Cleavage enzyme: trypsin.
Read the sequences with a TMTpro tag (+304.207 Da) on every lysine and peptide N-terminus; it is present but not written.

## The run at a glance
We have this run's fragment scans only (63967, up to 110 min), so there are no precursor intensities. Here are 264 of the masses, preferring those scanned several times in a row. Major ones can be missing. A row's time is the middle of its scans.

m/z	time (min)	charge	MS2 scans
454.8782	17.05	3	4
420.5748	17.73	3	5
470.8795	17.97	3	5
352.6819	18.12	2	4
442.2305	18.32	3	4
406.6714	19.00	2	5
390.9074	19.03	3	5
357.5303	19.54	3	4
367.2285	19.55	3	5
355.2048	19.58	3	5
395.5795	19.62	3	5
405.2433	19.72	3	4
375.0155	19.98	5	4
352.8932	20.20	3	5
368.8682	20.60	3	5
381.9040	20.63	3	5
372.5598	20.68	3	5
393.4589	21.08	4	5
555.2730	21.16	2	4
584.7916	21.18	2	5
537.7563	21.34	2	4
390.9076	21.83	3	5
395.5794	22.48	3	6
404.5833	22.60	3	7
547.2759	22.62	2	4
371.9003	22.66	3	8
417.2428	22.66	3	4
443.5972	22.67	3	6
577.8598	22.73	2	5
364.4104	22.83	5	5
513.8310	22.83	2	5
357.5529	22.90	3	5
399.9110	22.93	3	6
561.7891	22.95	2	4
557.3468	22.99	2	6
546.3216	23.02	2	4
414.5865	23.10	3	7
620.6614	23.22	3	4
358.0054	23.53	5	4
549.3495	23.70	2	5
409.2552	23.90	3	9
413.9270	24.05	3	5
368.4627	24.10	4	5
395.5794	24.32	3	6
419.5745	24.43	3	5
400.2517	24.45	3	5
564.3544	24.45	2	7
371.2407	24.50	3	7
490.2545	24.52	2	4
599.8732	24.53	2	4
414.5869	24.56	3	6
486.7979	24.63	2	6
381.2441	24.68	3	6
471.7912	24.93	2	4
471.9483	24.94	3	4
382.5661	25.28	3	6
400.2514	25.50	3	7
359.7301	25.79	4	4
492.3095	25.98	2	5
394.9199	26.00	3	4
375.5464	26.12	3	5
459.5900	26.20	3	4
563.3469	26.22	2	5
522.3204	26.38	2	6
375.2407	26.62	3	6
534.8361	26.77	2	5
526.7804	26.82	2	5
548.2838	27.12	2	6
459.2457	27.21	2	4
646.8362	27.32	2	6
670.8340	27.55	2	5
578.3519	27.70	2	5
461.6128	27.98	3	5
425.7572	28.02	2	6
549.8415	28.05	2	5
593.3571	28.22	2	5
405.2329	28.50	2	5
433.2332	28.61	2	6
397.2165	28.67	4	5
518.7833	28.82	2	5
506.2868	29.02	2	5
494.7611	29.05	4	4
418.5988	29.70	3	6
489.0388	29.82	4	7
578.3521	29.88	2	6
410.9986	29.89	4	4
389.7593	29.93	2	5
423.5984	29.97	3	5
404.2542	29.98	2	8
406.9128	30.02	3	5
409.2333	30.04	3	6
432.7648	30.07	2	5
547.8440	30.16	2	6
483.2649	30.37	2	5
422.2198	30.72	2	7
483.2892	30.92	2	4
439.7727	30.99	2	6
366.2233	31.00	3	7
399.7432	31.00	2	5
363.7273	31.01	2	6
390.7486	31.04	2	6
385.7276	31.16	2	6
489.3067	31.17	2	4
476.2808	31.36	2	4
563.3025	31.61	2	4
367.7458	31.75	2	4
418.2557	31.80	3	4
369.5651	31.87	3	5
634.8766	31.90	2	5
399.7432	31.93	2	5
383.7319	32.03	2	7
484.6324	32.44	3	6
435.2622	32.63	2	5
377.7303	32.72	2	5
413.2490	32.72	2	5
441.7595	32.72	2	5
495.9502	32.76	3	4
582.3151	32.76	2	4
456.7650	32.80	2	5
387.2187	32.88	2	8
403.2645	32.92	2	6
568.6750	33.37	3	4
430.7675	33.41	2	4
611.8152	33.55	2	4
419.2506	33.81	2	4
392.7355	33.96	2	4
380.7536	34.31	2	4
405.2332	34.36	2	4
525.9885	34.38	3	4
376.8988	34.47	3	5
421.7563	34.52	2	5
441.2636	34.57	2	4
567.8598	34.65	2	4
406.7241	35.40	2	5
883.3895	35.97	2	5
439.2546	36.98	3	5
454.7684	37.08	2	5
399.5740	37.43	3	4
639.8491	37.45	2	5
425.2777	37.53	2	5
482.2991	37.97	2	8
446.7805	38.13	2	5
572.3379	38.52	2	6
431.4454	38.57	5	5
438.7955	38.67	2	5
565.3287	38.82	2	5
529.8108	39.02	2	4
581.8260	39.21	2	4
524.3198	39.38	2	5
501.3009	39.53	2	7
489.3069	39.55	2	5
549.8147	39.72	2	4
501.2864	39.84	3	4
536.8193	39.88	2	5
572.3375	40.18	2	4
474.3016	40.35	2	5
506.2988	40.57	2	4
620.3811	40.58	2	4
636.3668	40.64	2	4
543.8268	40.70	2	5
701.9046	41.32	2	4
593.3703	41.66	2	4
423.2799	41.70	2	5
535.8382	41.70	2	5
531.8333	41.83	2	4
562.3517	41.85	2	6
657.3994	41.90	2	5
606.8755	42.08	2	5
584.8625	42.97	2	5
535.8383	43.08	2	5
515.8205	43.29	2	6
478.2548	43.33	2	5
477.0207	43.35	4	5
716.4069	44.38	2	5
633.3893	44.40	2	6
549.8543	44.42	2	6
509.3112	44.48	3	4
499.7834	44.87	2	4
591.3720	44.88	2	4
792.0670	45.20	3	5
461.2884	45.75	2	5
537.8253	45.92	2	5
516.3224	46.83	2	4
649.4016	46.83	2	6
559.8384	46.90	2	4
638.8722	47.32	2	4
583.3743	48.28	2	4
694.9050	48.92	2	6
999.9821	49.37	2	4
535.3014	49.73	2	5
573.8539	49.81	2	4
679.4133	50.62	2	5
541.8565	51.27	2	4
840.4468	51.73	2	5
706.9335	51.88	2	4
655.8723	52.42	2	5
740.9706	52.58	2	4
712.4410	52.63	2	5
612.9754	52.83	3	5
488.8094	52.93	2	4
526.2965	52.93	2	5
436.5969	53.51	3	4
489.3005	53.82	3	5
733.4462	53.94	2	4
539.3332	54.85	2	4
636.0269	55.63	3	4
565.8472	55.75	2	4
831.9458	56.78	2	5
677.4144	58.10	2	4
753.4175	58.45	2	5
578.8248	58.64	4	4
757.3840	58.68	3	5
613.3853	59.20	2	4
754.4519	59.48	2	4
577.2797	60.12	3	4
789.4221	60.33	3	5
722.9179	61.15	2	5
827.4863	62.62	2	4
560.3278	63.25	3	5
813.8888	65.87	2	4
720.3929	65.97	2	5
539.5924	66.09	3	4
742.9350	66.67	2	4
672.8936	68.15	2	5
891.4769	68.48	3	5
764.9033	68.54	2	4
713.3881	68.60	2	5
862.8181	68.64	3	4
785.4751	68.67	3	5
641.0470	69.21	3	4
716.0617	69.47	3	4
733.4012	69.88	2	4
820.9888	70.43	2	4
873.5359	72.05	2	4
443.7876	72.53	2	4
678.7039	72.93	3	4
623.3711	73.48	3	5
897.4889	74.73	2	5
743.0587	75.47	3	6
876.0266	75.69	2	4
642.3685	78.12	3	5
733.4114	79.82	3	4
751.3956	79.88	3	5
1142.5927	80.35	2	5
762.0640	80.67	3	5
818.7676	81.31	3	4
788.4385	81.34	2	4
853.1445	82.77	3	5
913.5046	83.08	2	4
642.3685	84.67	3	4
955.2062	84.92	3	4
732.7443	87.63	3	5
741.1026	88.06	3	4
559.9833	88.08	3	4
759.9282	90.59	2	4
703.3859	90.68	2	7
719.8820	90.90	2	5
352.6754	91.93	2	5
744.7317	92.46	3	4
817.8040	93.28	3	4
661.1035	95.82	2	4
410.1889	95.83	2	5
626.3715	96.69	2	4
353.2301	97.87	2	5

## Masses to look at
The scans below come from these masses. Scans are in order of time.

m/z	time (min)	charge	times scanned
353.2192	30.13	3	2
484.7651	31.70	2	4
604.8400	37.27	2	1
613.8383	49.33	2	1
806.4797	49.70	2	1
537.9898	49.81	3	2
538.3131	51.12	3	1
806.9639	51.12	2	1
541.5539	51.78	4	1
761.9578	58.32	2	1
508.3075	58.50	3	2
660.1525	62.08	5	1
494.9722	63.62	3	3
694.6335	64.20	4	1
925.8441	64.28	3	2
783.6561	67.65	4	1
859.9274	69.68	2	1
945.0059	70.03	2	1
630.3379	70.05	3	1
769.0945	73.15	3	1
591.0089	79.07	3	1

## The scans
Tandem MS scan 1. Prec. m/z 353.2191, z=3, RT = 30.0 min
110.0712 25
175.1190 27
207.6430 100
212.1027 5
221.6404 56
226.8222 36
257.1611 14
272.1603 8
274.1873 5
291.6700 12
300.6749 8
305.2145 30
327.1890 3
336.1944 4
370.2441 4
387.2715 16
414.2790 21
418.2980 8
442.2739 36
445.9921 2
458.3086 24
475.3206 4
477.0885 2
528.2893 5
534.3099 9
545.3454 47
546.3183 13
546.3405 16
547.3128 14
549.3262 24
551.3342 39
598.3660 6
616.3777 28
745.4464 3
Suggested sequence: HASALVR - 99%
Fragment annotation:
m/z 110.0712: immonium H
m/z 175.1190: y1
m/z 221.6404: b1++
m/z 257.1611: b2++
m/z 272.1603: SAL internal
m/z 274.1873: y2
m/z 291.6700: b3-H2O++
m/z 300.6749: b3++
m/z 305.2145: intact tag
m/z 327.1890: b4-H2O++
m/z 336.1944: b4++
m/z 370.2441: y3-NH3
m/z 387.2715: y3
m/z 414.2790: a1
m/z 442.2739: b1
m/z 458.3086: y4
m/z 545.3454: y5
m/z 598.3660: y6-H2O
m/z 616.3777: y6

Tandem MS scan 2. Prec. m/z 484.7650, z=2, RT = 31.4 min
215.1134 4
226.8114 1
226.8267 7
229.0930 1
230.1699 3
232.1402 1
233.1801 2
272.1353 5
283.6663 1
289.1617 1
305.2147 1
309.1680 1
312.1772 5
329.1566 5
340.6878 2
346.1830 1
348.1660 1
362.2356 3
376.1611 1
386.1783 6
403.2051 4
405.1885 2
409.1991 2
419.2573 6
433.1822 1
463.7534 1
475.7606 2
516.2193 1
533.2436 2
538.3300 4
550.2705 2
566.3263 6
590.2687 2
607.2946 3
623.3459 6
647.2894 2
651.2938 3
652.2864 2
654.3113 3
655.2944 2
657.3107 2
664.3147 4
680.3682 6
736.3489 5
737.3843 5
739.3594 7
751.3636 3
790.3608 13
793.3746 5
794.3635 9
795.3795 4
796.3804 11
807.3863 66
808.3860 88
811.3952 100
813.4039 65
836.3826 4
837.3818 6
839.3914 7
Suggested sequence: GGFGGGGR - 90%
Fragment annotation:
m/z 215.1134: y2-NH3
m/z 232.1402: y2
m/z 272.1353: y3-NH3
m/z 289.1617: y3
m/z 305.2147: intact tag
m/z 329.1566: y4-NH3
m/z 346.1830: y4
m/z 362.2356: b1
m/z 386.1783: y5-NH3
m/z 403.2051: y5
m/z 419.2573: b2
m/z 475.7606: precursor-H2O++
m/z 533.2436: y6-NH3
m/z 538.3300: a3
m/z 550.2705: y6
m/z 566.3263: b3
m/z 590.2687: y7-NH3
m/z 607.2946: y7
m/z 623.3459: b4
m/z 680.3682: b5
m/z 737.3843: b6

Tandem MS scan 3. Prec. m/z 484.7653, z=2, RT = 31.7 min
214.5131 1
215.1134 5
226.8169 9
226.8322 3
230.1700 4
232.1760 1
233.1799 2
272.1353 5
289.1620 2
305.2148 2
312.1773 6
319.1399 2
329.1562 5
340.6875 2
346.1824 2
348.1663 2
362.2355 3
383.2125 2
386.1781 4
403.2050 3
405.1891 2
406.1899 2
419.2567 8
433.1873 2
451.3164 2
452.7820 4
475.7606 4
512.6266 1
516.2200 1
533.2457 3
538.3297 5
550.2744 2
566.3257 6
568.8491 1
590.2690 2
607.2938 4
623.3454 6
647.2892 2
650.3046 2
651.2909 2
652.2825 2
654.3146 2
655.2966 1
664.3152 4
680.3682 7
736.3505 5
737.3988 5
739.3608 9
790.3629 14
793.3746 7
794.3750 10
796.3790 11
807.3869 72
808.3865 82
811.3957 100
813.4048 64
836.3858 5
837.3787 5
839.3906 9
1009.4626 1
The same precursor as scan 2 and at about the same time. The peaks in common include that scan's b3, b4, b5, y3, y4, y5, y6 and y7.
Suggested sequence: GGFGGGGR - 95%
Fragment annotation:
m/z 215.1134: y2-NH3
m/z 272.1353: y3-NH3
m/z 289.1620: y3
m/z 305.2148: intact tag
m/z 329.1562: y4-NH3
m/z 346.1824: y4
m/z 362.2355: b1
m/z 386.1781: y5-NH3
m/z 403.2050: y5
m/z 419.2567: b2
m/z 475.7606: precursor-H2O++
m/z 533.2457: y6-NH3
m/z 538.3297: a3
m/z 550.2744: y6
m/z 566.3257: b3
m/z 590.2690: y7-NH3
m/z 607.2938: y7
m/z 623.3454: b4
m/z 680.3682: b5

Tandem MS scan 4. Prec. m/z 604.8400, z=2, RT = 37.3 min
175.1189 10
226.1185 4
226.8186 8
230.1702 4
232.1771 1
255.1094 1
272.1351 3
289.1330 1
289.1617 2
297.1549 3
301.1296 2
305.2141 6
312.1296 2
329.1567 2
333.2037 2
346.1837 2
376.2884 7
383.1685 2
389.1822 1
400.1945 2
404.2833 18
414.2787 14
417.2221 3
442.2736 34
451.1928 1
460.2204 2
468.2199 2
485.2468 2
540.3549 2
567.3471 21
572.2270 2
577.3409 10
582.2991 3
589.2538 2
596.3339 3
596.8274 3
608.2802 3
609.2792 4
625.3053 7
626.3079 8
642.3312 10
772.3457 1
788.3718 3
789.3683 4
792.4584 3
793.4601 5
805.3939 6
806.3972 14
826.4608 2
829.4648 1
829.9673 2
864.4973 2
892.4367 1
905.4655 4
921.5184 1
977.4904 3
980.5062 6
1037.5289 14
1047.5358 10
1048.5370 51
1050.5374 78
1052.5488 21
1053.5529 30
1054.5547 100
Suggested sequence: VYPQAGNR - 99%
Fragment annotation:
m/z 175.1189: y1
m/z 272.1351: y2-NH3
m/z 289.1617: y2
m/z 305.2141: intact tag
m/z 329.1567: y3-NH3
m/z 346.1837: y3
m/z 376.2884: a1
m/z 400.1945: y4-NH3
m/z 404.2833: b1
m/z 417.2221: y4
m/z 567.3471: b2
m/z 625.3053: y6-NH3
m/z 642.3312: y6
m/z 788.3718: y7-NH3
m/z 792.4584: b4
m/z 805.3939: y7

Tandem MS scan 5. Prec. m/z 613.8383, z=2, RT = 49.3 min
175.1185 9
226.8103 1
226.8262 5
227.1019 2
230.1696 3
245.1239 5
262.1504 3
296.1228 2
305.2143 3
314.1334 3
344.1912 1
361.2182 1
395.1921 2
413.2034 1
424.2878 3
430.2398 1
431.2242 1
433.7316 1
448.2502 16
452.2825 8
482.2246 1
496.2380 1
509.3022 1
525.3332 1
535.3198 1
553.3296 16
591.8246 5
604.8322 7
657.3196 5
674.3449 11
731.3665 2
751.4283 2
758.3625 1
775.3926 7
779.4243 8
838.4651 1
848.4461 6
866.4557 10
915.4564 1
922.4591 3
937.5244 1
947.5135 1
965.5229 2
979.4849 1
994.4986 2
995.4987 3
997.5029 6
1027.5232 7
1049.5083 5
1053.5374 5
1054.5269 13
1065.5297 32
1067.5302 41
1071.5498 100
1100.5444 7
Suggested sequence: FTPESVSR - 99%
Fragment annotation:
m/z 175.1185: y1
m/z 245.1239: y2-NH3
m/z 262.1504: y2
m/z 296.1228: PES-H2O internal
m/z 305.2143: intact tag
m/z 314.1334: PES internal
m/z 344.1912: y3-NH3
m/z 361.2182: y3
m/z 413.2034: PESV internal
m/z 424.2878: a1
m/z 430.2398: y4-H2O
m/z 431.2242: y4-NH3
m/z 448.2502: y4
m/z 452.2825: b1
m/z 525.3332: a2
m/z 535.3198: b2-H2O
m/z 553.3296: b2
m/z 604.8322: precursor-H2O++
m/z 657.3196: y6-NH3
m/z 674.3449: y6
m/z 751.4283: a4
m/z 758.3625: y7-NH3
m/z 775.3926: y7
m/z 779.4243: b4
m/z 838.4651: a5
m/z 848.4461: b5-H2O
m/z 866.4557: b5
m/z 937.5244: a6
m/z 947.5135: b6-H2O
m/z 965.5229: b6

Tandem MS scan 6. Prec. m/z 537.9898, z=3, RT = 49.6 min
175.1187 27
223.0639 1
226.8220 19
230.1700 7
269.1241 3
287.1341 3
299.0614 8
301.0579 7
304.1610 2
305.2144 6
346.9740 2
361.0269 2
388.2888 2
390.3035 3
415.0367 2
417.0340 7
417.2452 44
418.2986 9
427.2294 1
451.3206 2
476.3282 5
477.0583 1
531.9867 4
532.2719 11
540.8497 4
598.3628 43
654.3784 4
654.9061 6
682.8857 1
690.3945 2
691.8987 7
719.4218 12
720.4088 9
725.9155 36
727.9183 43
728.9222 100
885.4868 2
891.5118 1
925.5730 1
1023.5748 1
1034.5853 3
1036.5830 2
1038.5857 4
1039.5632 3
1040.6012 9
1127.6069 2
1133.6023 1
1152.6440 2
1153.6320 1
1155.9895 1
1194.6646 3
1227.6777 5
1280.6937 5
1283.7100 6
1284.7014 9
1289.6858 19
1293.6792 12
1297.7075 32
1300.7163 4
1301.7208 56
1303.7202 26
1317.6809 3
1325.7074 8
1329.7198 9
Suggested sequence: ITKEDIER - 99%
Fragment annotation:
m/z 175.1187: y1
m/z 287.1341: y2-NH3
m/z 304.1610: y2
m/z 305.2144: intact tag
m/z 390.3035: a1
m/z 417.2452: y3
m/z 418.2986: b1
m/z 476.3282: b3++
m/z 531.9867: precursor-H2O+++
m/z 532.2719: y4
m/z 540.8497: b4++
m/z 598.3628: b5++
m/z 654.9061: b6++
m/z 719.4218: b7++
m/z 1194.6646: y7

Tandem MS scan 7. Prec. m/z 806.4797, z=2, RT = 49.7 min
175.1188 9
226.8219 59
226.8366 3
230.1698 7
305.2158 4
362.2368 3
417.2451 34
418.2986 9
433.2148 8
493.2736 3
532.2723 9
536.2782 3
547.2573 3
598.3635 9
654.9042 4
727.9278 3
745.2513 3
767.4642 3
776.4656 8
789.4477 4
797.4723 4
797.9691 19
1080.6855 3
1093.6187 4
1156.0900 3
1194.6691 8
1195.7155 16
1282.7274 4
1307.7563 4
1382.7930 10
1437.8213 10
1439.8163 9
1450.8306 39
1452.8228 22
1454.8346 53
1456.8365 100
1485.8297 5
Same neutral mass as scan 6, at another charge and at about the same time. Shared peaks include scan 6's b1, b5++, b6++, y1, y3, y4 and y7.
Suggested sequence: ITKEDIER - 99%
Fragment annotation:
m/z 175.1188: y1
m/z 305.2158: intact tag
m/z 417.2451: y3
m/z 418.2986: b1
m/z 532.2723: y4
m/z 598.3635: b5++
m/z 654.9042: b6++
m/z 797.4723: precursor-H2O++
m/z 797.9691: precursor-NH3++
m/z 1080.6855: b4
m/z 1093.6187: y6
m/z 1194.6691: y7
m/z 1195.7155: b5

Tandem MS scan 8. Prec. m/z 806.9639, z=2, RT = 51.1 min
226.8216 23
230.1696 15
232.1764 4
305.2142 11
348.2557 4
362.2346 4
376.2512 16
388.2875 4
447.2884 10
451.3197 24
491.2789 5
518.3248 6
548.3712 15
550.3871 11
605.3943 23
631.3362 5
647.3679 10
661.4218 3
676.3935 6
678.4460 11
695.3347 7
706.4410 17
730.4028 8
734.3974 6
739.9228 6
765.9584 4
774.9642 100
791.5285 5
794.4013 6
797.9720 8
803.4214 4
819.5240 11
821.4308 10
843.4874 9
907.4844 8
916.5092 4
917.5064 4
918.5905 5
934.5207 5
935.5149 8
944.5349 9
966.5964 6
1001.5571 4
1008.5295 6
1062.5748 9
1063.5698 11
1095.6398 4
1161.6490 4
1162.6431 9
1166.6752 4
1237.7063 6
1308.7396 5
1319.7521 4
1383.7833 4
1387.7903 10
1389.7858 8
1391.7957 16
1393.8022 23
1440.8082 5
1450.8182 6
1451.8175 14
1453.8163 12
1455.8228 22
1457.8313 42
Suggested sequence: GEGM(ox)VLTGPK - 99%
Fragment annotation:
m/z 305.2142: intact tag
m/z 362.2346: b1
m/z 451.3197: y1
m/z 491.2789: b2
m/z 548.3712: y2
m/z 605.3943: y3
m/z 631.3362: b4-CH4SO
m/z 695.3347: b4
m/z 706.4410: y4
m/z 730.4028: b5-CH4SO
m/z 774.9642: precursor-CH4SO++
m/z 794.4013: b5
m/z 819.5240: y5
m/z 843.4874: b6-CH4SO
m/z 907.4844: b6
m/z 918.5905: y6
m/z 944.5349: b7-CH4SO
m/z 1001.5571: b8-CH4SO
m/z 1008.5295: b7
Probable co-eluting peptide: AAAESSIQVK (2+), giving b2 447.2884, b3 518.3248, y2 550.3871, b4 647.3679, y3 678.4460, b5 734.3974, y4 791.5285, b6 821.4308, b8 1062.5748

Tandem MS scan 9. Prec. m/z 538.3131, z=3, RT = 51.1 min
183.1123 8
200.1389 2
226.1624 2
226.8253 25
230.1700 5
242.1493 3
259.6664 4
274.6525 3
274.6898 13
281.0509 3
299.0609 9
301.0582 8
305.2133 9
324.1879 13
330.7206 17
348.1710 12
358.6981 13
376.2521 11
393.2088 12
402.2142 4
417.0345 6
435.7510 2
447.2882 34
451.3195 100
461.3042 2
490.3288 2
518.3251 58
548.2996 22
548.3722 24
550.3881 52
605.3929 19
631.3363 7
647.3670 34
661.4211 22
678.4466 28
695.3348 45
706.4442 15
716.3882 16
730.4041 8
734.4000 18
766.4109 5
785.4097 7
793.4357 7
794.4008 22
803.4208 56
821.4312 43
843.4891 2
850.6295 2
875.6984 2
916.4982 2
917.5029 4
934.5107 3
Same neutral mass as scan 8, at another charge and at about the same time. The peaks in common include scan 8's b4, b5, y1, y2, y3 and y4.
Suggested sequence: GEGM(ox)VLTGPK - 99%
Fragment annotation:
m/z 226.1624: y1++
m/z 274.6898: y2++
m/z 305.2133: intact tag
m/z 451.3195: y1
m/z 548.2996: b3
m/z 548.3722: y2
m/z 605.3929: y3
m/z 631.3363: b4-CH4SO
m/z 695.3348: b4
m/z 706.4442: y4
m/z 730.4041: b5-CH4SO
m/z 766.4109: a5
m/z 794.4008: b5
m/z 843.4891: b6-CH4SO
Probable co-eluting peptide: AAAESSIQVK (3+), giving b2 447.2882, b3 518.3251, y2 550.3881, b4 647.3670, y3 678.4466, b5 734.4000, b6 821.4312, b7 934.5107

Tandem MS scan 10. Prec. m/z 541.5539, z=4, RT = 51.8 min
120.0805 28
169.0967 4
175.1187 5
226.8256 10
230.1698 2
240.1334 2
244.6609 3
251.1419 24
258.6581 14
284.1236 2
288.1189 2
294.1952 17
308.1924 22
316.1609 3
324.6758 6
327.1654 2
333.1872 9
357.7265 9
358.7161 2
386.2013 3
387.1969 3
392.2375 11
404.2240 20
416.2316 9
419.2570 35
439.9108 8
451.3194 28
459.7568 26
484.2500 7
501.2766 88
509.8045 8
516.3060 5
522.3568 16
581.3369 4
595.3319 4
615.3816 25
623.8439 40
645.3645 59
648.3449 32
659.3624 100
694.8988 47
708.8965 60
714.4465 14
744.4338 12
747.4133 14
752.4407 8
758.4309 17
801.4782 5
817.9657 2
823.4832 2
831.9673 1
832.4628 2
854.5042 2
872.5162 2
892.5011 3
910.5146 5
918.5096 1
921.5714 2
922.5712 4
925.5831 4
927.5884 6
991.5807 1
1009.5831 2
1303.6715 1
Suggested sequence: RRGEDISAGAVVFPAGTR - 99%
Fragment annotation:
m/z 120.0805: immonium F
m/z 169.0967: PA internal
m/z 175.1187: y1
m/z 251.1419: y5++
m/z 316.1609: y3-NH3
m/z 324.6758: y6++
m/z 327.1654: PAGT internal
m/z 333.1872: y3
m/z 387.1969: y4-NH3
m/z 404.2240: y4
m/z 416.2316: b9+++
m/z 439.9108: b10+++
m/z 459.7568: b5++
m/z 484.2500: y5-NH3
m/z 501.2766: y5
m/z 595.3319: b8++
m/z 623.8439: b9++
m/z 648.3449: y6
m/z 659.3624: b10++
m/z 708.8965: b11++
m/z 747.4133: y7
m/z 758.4309: b12++
m/z 831.9673: b13++
m/z 832.4628: b13++ isotope
m/z 918.5096: b5
Probable co-eluting peptide: NPVVSAETAK (3+), giving y1 451.3194, b2 516.3060, y2 522.3568, b3 615.3816, b4 714.4465, y4 752.4407, b5 801.4782, y5 823.4832, b6 872.5162, y6 910.5146, y7 1009.5831

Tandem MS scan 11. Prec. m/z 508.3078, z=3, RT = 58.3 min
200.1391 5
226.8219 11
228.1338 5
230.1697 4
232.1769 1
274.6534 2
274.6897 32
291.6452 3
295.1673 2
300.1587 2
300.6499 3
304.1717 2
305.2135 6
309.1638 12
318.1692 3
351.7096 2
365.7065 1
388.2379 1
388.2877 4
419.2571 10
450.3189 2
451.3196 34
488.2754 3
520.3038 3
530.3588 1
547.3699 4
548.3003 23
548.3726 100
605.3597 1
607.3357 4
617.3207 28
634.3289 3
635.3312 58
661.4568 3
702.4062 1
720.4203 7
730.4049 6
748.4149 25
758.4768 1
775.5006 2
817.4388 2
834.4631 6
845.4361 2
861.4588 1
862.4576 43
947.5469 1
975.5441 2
Suggested sequence: NESINLPK - 99%
Fragment annotation:
m/z 200.1391: IN-CO internal
m/z 228.1338: IN internal
m/z 274.6897: y2++
m/z 305.2135: intact tag
m/z 419.2571: b1
m/z 451.3196: y1
m/z 520.3038: a2
m/z 530.3588: y2-H2O
m/z 548.3003: b2
m/z 548.3726: y2
m/z 607.3357: a3
m/z 617.3207: b3-H2O
m/z 635.3312: b3
m/z 661.4568: y3
m/z 720.4203: a4
m/z 730.4049: b4-H2O
m/z 748.4149: b4
m/z 758.4768: y4-NH3
m/z 775.5006: y4
m/z 834.4631: a5
m/z 845.4361: b5-NH3
m/z 862.4576: b5
m/z 947.5469: a6
m/z 975.5441: b6

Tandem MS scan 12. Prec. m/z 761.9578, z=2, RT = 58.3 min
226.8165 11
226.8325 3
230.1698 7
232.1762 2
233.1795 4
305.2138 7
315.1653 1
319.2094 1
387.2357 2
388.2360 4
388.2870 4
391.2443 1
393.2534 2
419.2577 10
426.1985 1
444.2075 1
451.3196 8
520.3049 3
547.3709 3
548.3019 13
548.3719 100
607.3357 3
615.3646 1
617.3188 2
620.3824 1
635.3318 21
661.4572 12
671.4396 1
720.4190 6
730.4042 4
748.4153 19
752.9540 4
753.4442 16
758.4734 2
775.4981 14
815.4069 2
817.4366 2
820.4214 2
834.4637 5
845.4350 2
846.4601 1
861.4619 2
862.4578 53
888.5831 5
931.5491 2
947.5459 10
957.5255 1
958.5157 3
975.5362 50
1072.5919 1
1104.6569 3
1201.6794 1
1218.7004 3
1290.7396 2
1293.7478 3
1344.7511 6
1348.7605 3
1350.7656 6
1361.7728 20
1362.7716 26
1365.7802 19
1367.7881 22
The same neutral mass as scan 11, in a different charge state and at about the same time. Shared peaks include that scan's b3, b4, b5, b6, y1, y2, y3 and y4.
Suggested sequence: NESINLPK - 99%
Fragment annotation:
m/z 305.2138: intact tag
m/z 315.1653: SIN internal
m/z 419.2577: b1
m/z 444.2075: ESIN internal
m/z 451.3196: y1
m/z 520.3049: a2
m/z 548.3019: b2
m/z 548.3719: y2
m/z 607.3357: a3
m/z 617.3188: b3-H2O
m/z 635.3318: b3
m/z 661.4572: y3
m/z 720.4190: a4
m/z 730.4042: b4-H2O
m/z 748.4153: b4
m/z 752.9540: precursor-H2O++
m/z 753.4442: precursor-NH3++
m/z 758.4734: y4-NH3
m/z 775.4981: y4
m/z 834.4637: a5
m/z 845.4350: b5-NH3
m/z 862.4578: b5
m/z 888.5831: y5
m/z 947.5459: a6
m/z 957.5255: b6-H2O
m/z 958.5157: b6-NH3
m/z 975.5362: b6
m/z 1072.5919: b7
m/z 1104.6569: y7

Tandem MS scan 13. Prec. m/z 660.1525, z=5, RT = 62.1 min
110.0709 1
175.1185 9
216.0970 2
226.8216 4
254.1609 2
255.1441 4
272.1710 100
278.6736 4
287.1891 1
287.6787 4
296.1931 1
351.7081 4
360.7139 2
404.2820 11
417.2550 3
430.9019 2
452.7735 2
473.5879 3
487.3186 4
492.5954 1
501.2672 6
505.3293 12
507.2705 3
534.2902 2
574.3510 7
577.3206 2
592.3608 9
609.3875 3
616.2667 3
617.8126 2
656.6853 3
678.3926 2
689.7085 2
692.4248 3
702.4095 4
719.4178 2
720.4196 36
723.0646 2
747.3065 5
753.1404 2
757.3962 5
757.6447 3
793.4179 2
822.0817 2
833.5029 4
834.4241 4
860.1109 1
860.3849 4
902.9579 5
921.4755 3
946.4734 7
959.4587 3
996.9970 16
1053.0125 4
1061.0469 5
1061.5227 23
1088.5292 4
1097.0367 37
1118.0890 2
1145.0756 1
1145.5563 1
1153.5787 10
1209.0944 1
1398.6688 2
Suggested sequence: VTSQIAETSHLRPNEVVIMTNERDPR - 90%
Fragment annotation:
m/z 110.0709: immonium H
m/z 175.1185: y1
m/z 216.0970: SQ internal
m/z 254.1609: y2-H2O
m/z 255.1441: y2-NH3
m/z 272.1710: y2
m/z 404.2820: b1
m/z 487.3186: b2-H2O
m/z 505.3293: b2
m/z 574.3510: b3-H2O
m/z 592.3608: b3
m/z 656.6853: b15+++
m/z 689.7085: b16+++
m/z 692.4248: a4
m/z 702.4095: b4-H2O
m/z 720.4196: b4
m/z 822.0817: y21+++
m/z 833.5029: b5

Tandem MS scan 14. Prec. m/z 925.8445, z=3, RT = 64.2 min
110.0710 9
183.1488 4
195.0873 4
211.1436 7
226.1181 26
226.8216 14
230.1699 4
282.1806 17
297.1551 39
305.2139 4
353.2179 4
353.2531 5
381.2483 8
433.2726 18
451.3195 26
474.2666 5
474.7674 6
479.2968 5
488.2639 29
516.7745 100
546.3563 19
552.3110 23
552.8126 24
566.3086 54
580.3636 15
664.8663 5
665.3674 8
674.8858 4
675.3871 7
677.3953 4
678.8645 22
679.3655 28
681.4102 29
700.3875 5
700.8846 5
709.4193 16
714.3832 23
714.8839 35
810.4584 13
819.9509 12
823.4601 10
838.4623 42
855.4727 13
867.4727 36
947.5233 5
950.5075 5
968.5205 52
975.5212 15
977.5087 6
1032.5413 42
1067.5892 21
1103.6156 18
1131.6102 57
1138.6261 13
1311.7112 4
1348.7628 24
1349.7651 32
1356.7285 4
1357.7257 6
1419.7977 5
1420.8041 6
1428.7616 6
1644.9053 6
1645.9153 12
Suggested sequence: QIYEHGVPQAPLAVTGETEK - 99%
Fragment annotation:
m/z 110.0710: immonium H
m/z 183.1488: PL-CO internal
m/z 195.0873: HG internal
m/z 211.1436: PL internal
m/z 226.1181: PQ internal
m/z 282.1806: APL internal
m/z 297.1551: PQA internal
m/z 305.2139: intact tag
m/z 353.2179: APLA internal
m/z 381.2483: PLAV internal
m/z 433.2726: b1
m/z 451.3195: y1
m/z 488.2639: b5++
m/z 516.7745: b6++
m/z 546.3563: b2
m/z 566.3086: b7++
m/z 580.3636: y2
m/z 674.8858: y10++
m/z 675.3871: y10++ isotope
m/z 678.8645: b9++
m/z 679.3655: b9++ isotope
m/z 681.4102: y3
m/z 709.4193: b3
m/z 714.3832: b10++
m/z 714.8839: b10++ isotope
m/z 810.4584: y4
m/z 838.4623: b4
m/z 867.4727: y5
m/z 947.5233: a5
m/z 950.5075: y6-H2O
m/z 968.5205: y6
m/z 975.5212: b5
m/z 1032.5413: b6
m/z 1067.5892: y7
m/z 1103.6156: a7
m/z 1131.6102: b7
m/z 1138.6261: y8
m/z 1348.7628: y10
m/z 1349.7651: y10 isotope
m/z 1356.7285: b9
m/z 1419.7977: y11
m/z 1420.8041: y11 isotope
m/z 1644.9053: y13

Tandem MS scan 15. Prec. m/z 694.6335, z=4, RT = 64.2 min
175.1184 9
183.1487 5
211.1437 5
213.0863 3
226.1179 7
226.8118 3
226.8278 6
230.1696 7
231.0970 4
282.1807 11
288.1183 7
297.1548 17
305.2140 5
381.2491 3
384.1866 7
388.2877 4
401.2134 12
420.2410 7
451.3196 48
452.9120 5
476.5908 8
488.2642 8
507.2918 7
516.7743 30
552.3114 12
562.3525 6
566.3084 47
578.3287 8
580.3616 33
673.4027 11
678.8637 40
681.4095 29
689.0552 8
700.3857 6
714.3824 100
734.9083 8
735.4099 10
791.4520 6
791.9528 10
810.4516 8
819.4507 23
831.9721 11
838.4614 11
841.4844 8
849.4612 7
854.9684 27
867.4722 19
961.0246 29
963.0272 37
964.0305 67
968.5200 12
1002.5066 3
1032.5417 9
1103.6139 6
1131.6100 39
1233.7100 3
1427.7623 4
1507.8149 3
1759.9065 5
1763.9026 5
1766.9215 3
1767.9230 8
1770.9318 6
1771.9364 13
The same neutral mass as scan 14, in a different charge state and at about the same time. Shared peaks include that scan's b9++, b10++, y1, y2, y3, y4, y5 and y6.
Suggested sequence: QIYEHGVPQAPLAVTGETEK - 99%
Fragment annotation:
m/z 183.1487: PL-CO internal
m/z 211.1437: PL internal
m/z 213.0863: ET-H2O internal
m/z 226.1179: PQ internal
m/z 231.0970: ET internal
m/z 282.1807: APL internal
m/z 288.1183: TGE internal
m/z 297.1548: PQA internal
m/z 305.2140: intact tag
m/z 381.2491: PLAV internal
m/z 451.3196: y1
m/z 488.2642: b5++
m/z 507.2918: PQAPL internal
m/z 516.7743: b6++
m/z 562.3525: y2-H2O
m/z 566.3084: b7++
m/z 578.3287: PQAPLA internal
m/z 580.3616: y2
m/z 678.8637: b9++
m/z 681.4095: y3
m/z 714.3824: b10++
m/z 810.4516: y4
m/z 819.4507: b12++
m/z 838.4614: b4
m/z 849.4612: y5-H2O
m/z 854.9684: b13++
m/z 867.4722: y5
m/z 961.0246: y16-NH3++
m/z 968.5200: y6
m/z 1032.5417: b6
m/z 1103.6139: a7
m/z 1131.6100: b7
m/z 1233.7100: y9-H2O
m/z 1427.7623: b10

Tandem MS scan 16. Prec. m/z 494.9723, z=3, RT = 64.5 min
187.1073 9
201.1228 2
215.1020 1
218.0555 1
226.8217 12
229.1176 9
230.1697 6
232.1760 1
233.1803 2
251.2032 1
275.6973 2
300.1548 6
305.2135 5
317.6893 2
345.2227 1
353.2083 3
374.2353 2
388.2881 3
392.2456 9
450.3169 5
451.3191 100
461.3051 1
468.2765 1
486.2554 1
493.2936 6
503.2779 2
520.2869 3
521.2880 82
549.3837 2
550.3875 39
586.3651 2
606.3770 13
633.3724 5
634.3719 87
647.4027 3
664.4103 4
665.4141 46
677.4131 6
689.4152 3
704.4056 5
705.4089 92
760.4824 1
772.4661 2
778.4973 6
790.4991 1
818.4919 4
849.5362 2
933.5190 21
Suggested sequence: SEIALDVK - 99%
Fragment annotation:
m/z 187.1073: DV-CO internal
m/z 201.1228: LD-CO internal
m/z 215.1020: DV internal
m/z 229.1176: LD internal
m/z 275.6973: y2++
m/z 300.1548: ALD internal
m/z 305.2135: intact tag
m/z 392.2456: b1
m/z 451.3191: y1
m/z 493.2936: a2
m/z 503.2779: b2-H2O
m/z 521.2880: b2
m/z 550.3875: y2
m/z 606.3770: a3
m/z 634.3719: b3
m/z 647.4027: y3-H2O
m/z 665.4141: y3
m/z 677.4131: a4
m/z 705.4089: b4
m/z 760.4824: y4-H2O
m/z 778.4973: y4
m/z 790.4991: a5
m/z 818.4919: b5
m/z 849.5362: y5
m/z 933.5190: b6

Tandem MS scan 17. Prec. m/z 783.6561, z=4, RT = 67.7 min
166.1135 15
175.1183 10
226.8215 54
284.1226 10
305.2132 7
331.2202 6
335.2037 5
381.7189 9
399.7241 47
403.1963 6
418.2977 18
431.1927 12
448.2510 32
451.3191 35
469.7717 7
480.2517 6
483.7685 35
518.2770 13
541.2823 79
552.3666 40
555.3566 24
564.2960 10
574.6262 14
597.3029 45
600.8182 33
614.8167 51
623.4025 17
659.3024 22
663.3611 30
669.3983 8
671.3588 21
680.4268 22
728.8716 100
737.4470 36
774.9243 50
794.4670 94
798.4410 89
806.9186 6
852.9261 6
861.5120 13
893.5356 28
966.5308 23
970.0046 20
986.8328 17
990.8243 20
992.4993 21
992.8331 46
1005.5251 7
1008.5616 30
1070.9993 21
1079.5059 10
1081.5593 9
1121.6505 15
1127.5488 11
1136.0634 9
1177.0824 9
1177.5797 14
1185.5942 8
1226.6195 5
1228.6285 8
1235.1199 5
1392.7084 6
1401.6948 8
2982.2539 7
Suggested sequence: DGSVVVLGYTDRIGSDAYNQGLSERR - 90%
Fragment annotation:
m/z 166.1135: y2++
m/z 175.1183: y1
m/z 305.2132: intact tag
m/z 331.2202: y2
m/z 480.2517: y8++
m/z 564.2960: b3
m/z 574.6262: y15+++
m/z 597.3029: y10++
m/z 663.3611: b4
m/z 774.9243: b12-H2O++
m/z 852.9261: y15-NH3++
m/z 861.5120: b6
m/z 970.0046: b16++
m/z 1005.5251: b17++
m/z 1070.9993: y19-NH3++
m/z 1079.5059: y19++
m/z 1127.5488: y20-NH3++
m/z 1136.0634: y20++
m/z 1177.0824: y21-NH3++
m/z 1177.5797: y21-NH3++ isotope
m/z 1185.5942: y21++
m/z 1226.6195: y22-NH3++
m/z 1235.1199: y22++
m/z 1392.7084: b11-H2O

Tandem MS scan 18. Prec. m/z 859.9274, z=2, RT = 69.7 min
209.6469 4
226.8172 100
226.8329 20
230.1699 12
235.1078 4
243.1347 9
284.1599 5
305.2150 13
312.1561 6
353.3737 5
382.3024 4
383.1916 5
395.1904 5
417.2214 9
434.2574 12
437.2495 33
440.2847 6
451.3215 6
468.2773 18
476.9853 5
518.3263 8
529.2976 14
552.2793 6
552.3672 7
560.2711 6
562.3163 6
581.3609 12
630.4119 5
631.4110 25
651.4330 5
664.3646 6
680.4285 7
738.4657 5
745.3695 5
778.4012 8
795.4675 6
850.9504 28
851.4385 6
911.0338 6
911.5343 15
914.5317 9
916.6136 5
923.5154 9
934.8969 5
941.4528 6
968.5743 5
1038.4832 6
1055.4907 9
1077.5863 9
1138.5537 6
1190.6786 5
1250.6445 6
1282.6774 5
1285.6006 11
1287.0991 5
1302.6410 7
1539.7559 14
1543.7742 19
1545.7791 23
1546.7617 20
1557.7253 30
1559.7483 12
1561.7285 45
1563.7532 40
Suggested sequence: EMVNFTFEQNR - 90%
Fragment annotation:
m/z 305.2150: intact tag
m/z 417.2214: y3
m/z 434.2574: b1
m/z 664.3646: b3
m/z 778.4012: b4
m/z 941.4528: y7
m/z 1055.4907: y8
m/z 1285.6006: y10
m/z 1302.6410: b8

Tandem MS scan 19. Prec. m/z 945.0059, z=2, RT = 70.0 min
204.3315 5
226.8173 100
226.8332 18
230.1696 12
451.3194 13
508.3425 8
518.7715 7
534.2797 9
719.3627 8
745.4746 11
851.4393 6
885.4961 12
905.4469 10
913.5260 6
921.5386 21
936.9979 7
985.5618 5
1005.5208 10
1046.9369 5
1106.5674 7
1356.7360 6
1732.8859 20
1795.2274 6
Suggested sequence: NDANWVTFEGK - 99%
Fragment annotation:
m/z 451.3194: y1
m/z 508.3425: y2
m/z 534.2797: b2
m/z 719.3627: b4
m/z 885.4961: y5
m/z 905.4469: b5

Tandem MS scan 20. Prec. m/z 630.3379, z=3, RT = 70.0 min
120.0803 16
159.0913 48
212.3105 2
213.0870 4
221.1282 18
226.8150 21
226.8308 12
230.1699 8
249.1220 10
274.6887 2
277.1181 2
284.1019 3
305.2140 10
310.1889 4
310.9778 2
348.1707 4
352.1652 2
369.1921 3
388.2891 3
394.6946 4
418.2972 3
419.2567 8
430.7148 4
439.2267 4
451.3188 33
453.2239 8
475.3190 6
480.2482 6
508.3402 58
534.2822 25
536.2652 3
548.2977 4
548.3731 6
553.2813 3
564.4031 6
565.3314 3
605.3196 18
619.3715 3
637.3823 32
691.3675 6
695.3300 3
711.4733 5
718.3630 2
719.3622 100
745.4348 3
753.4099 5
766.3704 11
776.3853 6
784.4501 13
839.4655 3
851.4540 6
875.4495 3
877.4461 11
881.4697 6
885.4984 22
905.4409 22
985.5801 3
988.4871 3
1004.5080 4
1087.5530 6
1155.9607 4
The same neutral mass as scan 19, at another charge and at about the same time. The peaks in common include that scan's b2, b4, b5, y1, y2 and y5.
Suggested sequence: NDANWVTFEGK - 99%
Fragment annotation:
m/z 120.0803: immonium F
m/z 159.0913: immonium W
m/z 221.1282: TF-CO internal
m/z 249.1220: TF internal
m/z 277.1181: FE internal
m/z 305.2140: intact tag
m/z 310.1889: y3-H2O++
m/z 419.2567: b1
m/z 451.3188: y1
m/z 508.3402: y2
m/z 534.2822: b2
m/z 605.3196: b3
m/z 619.3715: y3-H2O
m/z 637.3823: y3
m/z 691.3675: a4
m/z 719.3622: b4
m/z 784.4501: y4
m/z 877.4461: a5
m/z 885.4984: y5
m/z 905.4409: b5
m/z 1004.5080: b6
m/z 1087.5530: b7-H2O

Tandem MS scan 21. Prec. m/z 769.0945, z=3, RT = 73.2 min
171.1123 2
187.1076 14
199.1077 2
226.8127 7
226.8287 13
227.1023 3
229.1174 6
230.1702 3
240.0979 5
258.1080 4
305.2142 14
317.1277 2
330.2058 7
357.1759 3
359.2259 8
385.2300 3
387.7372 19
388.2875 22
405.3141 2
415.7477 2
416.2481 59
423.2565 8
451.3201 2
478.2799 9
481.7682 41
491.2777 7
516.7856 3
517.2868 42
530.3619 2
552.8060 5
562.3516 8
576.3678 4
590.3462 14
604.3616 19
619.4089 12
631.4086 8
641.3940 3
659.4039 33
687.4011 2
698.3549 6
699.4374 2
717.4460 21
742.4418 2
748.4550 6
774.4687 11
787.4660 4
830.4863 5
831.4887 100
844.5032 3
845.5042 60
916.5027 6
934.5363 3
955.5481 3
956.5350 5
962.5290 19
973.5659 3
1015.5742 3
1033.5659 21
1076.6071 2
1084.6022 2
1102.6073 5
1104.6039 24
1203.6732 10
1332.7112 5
Suggested sequence: GEILGGMAAVEQPEKPA - 99%
Fragment annotation:
m/z 171.1123: LG internal
m/z 187.1076: y2
m/z 199.1077: PE-CO internal
m/z 227.1023: PE internal
m/z 229.1174: VE internal
m/z 240.0979: EQ-H2O internal
m/z 258.1080: EQ internal
m/z 305.2142: intact tag
m/z 317.1277: GGMA internal
m/z 357.1759: VEQ internal
m/z 423.2565: y5++
m/z 478.2799: y6-H2O++
m/z 491.2777: b2
m/z 530.3619: KP internal
m/z 562.3516: EK internal
m/z 576.3678: a3
m/z 604.3616: b3
m/z 619.4089: y3
m/z 641.3940: PEK-H2O internal
m/z 659.4039: PEK internal
m/z 699.4374: b4-H2O
m/z 717.4460: b4
m/z 748.4550: y4
m/z 774.4687: b5
m/z 787.4660: QPEK internal
m/z 831.4887: b6
m/z 845.5042: y5
m/z 934.5363: a7
m/z 955.5481: y6-H2O
m/z 956.5350: y6-NH3
m/z 962.5290: b7
m/z 973.5659: y6
m/z 1033.5659: b8
m/z 1076.6071: a9
m/z 1084.6022: y7-H2O
m/z 1102.6073: y7
m/z 1104.6039: b9
m/z 1203.6732: b10
m/z 1332.7112: b11

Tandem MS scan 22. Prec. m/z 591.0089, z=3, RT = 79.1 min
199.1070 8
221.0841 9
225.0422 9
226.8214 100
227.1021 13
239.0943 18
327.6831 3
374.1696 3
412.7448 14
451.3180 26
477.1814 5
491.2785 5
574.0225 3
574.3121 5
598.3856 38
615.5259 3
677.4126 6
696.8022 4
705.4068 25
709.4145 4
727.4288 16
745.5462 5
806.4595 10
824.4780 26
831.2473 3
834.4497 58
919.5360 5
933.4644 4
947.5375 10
Suggested sequence: GETLELPEFK - 99%
Fragment annotation:
m/z 199.1070: PE-CO internal
m/z 227.1021: PE internal
m/z 374.1696: PEF internal
m/z 412.7448: y4++
m/z 451.3180: y1
m/z 491.2785: b2
m/z 574.3121: b3-H2O
m/z 598.3856: y2
m/z 677.4126: a4
m/z 705.4068: b4
m/z 709.4145: y3-H2O
m/z 727.4288: y3
m/z 806.4595: a5
m/z 824.4780: y4
m/z 834.4497: b5
m/z 919.5360: a6
m/z 947.5375: b6

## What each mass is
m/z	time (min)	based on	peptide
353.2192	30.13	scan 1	HASALVR
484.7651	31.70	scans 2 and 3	GGFGGGGR
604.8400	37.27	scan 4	VYPQAGNR
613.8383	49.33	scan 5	FTPESVSR
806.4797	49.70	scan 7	ITKEDIER
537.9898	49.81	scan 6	ITKEDIER
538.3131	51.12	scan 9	GEGM(ox)VLTGPK
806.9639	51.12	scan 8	GEGM(ox)VLTGPK
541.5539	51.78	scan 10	RRGEDISAGAVVFPAGTR
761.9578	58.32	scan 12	NESINLPK
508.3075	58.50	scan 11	NESINLPK
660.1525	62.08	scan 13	VTSQIAETSHLRPNEVVIMTNERDPR
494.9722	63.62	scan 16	SEIALDVK
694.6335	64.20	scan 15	QIYEHGVPQAPLAVTGETEK
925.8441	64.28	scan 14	QIYEHGVPQAPLAVTGETEK
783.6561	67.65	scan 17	DGSVVVLGYTDRIGSDAYNQGLSERR
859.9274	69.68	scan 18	EMVNFTFEQNR
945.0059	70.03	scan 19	NDANWVTFEGK
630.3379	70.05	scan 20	NDANWVTFEGK
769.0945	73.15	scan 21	GEILGGMAAVEQPEKPA
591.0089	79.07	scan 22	GETLELPEFK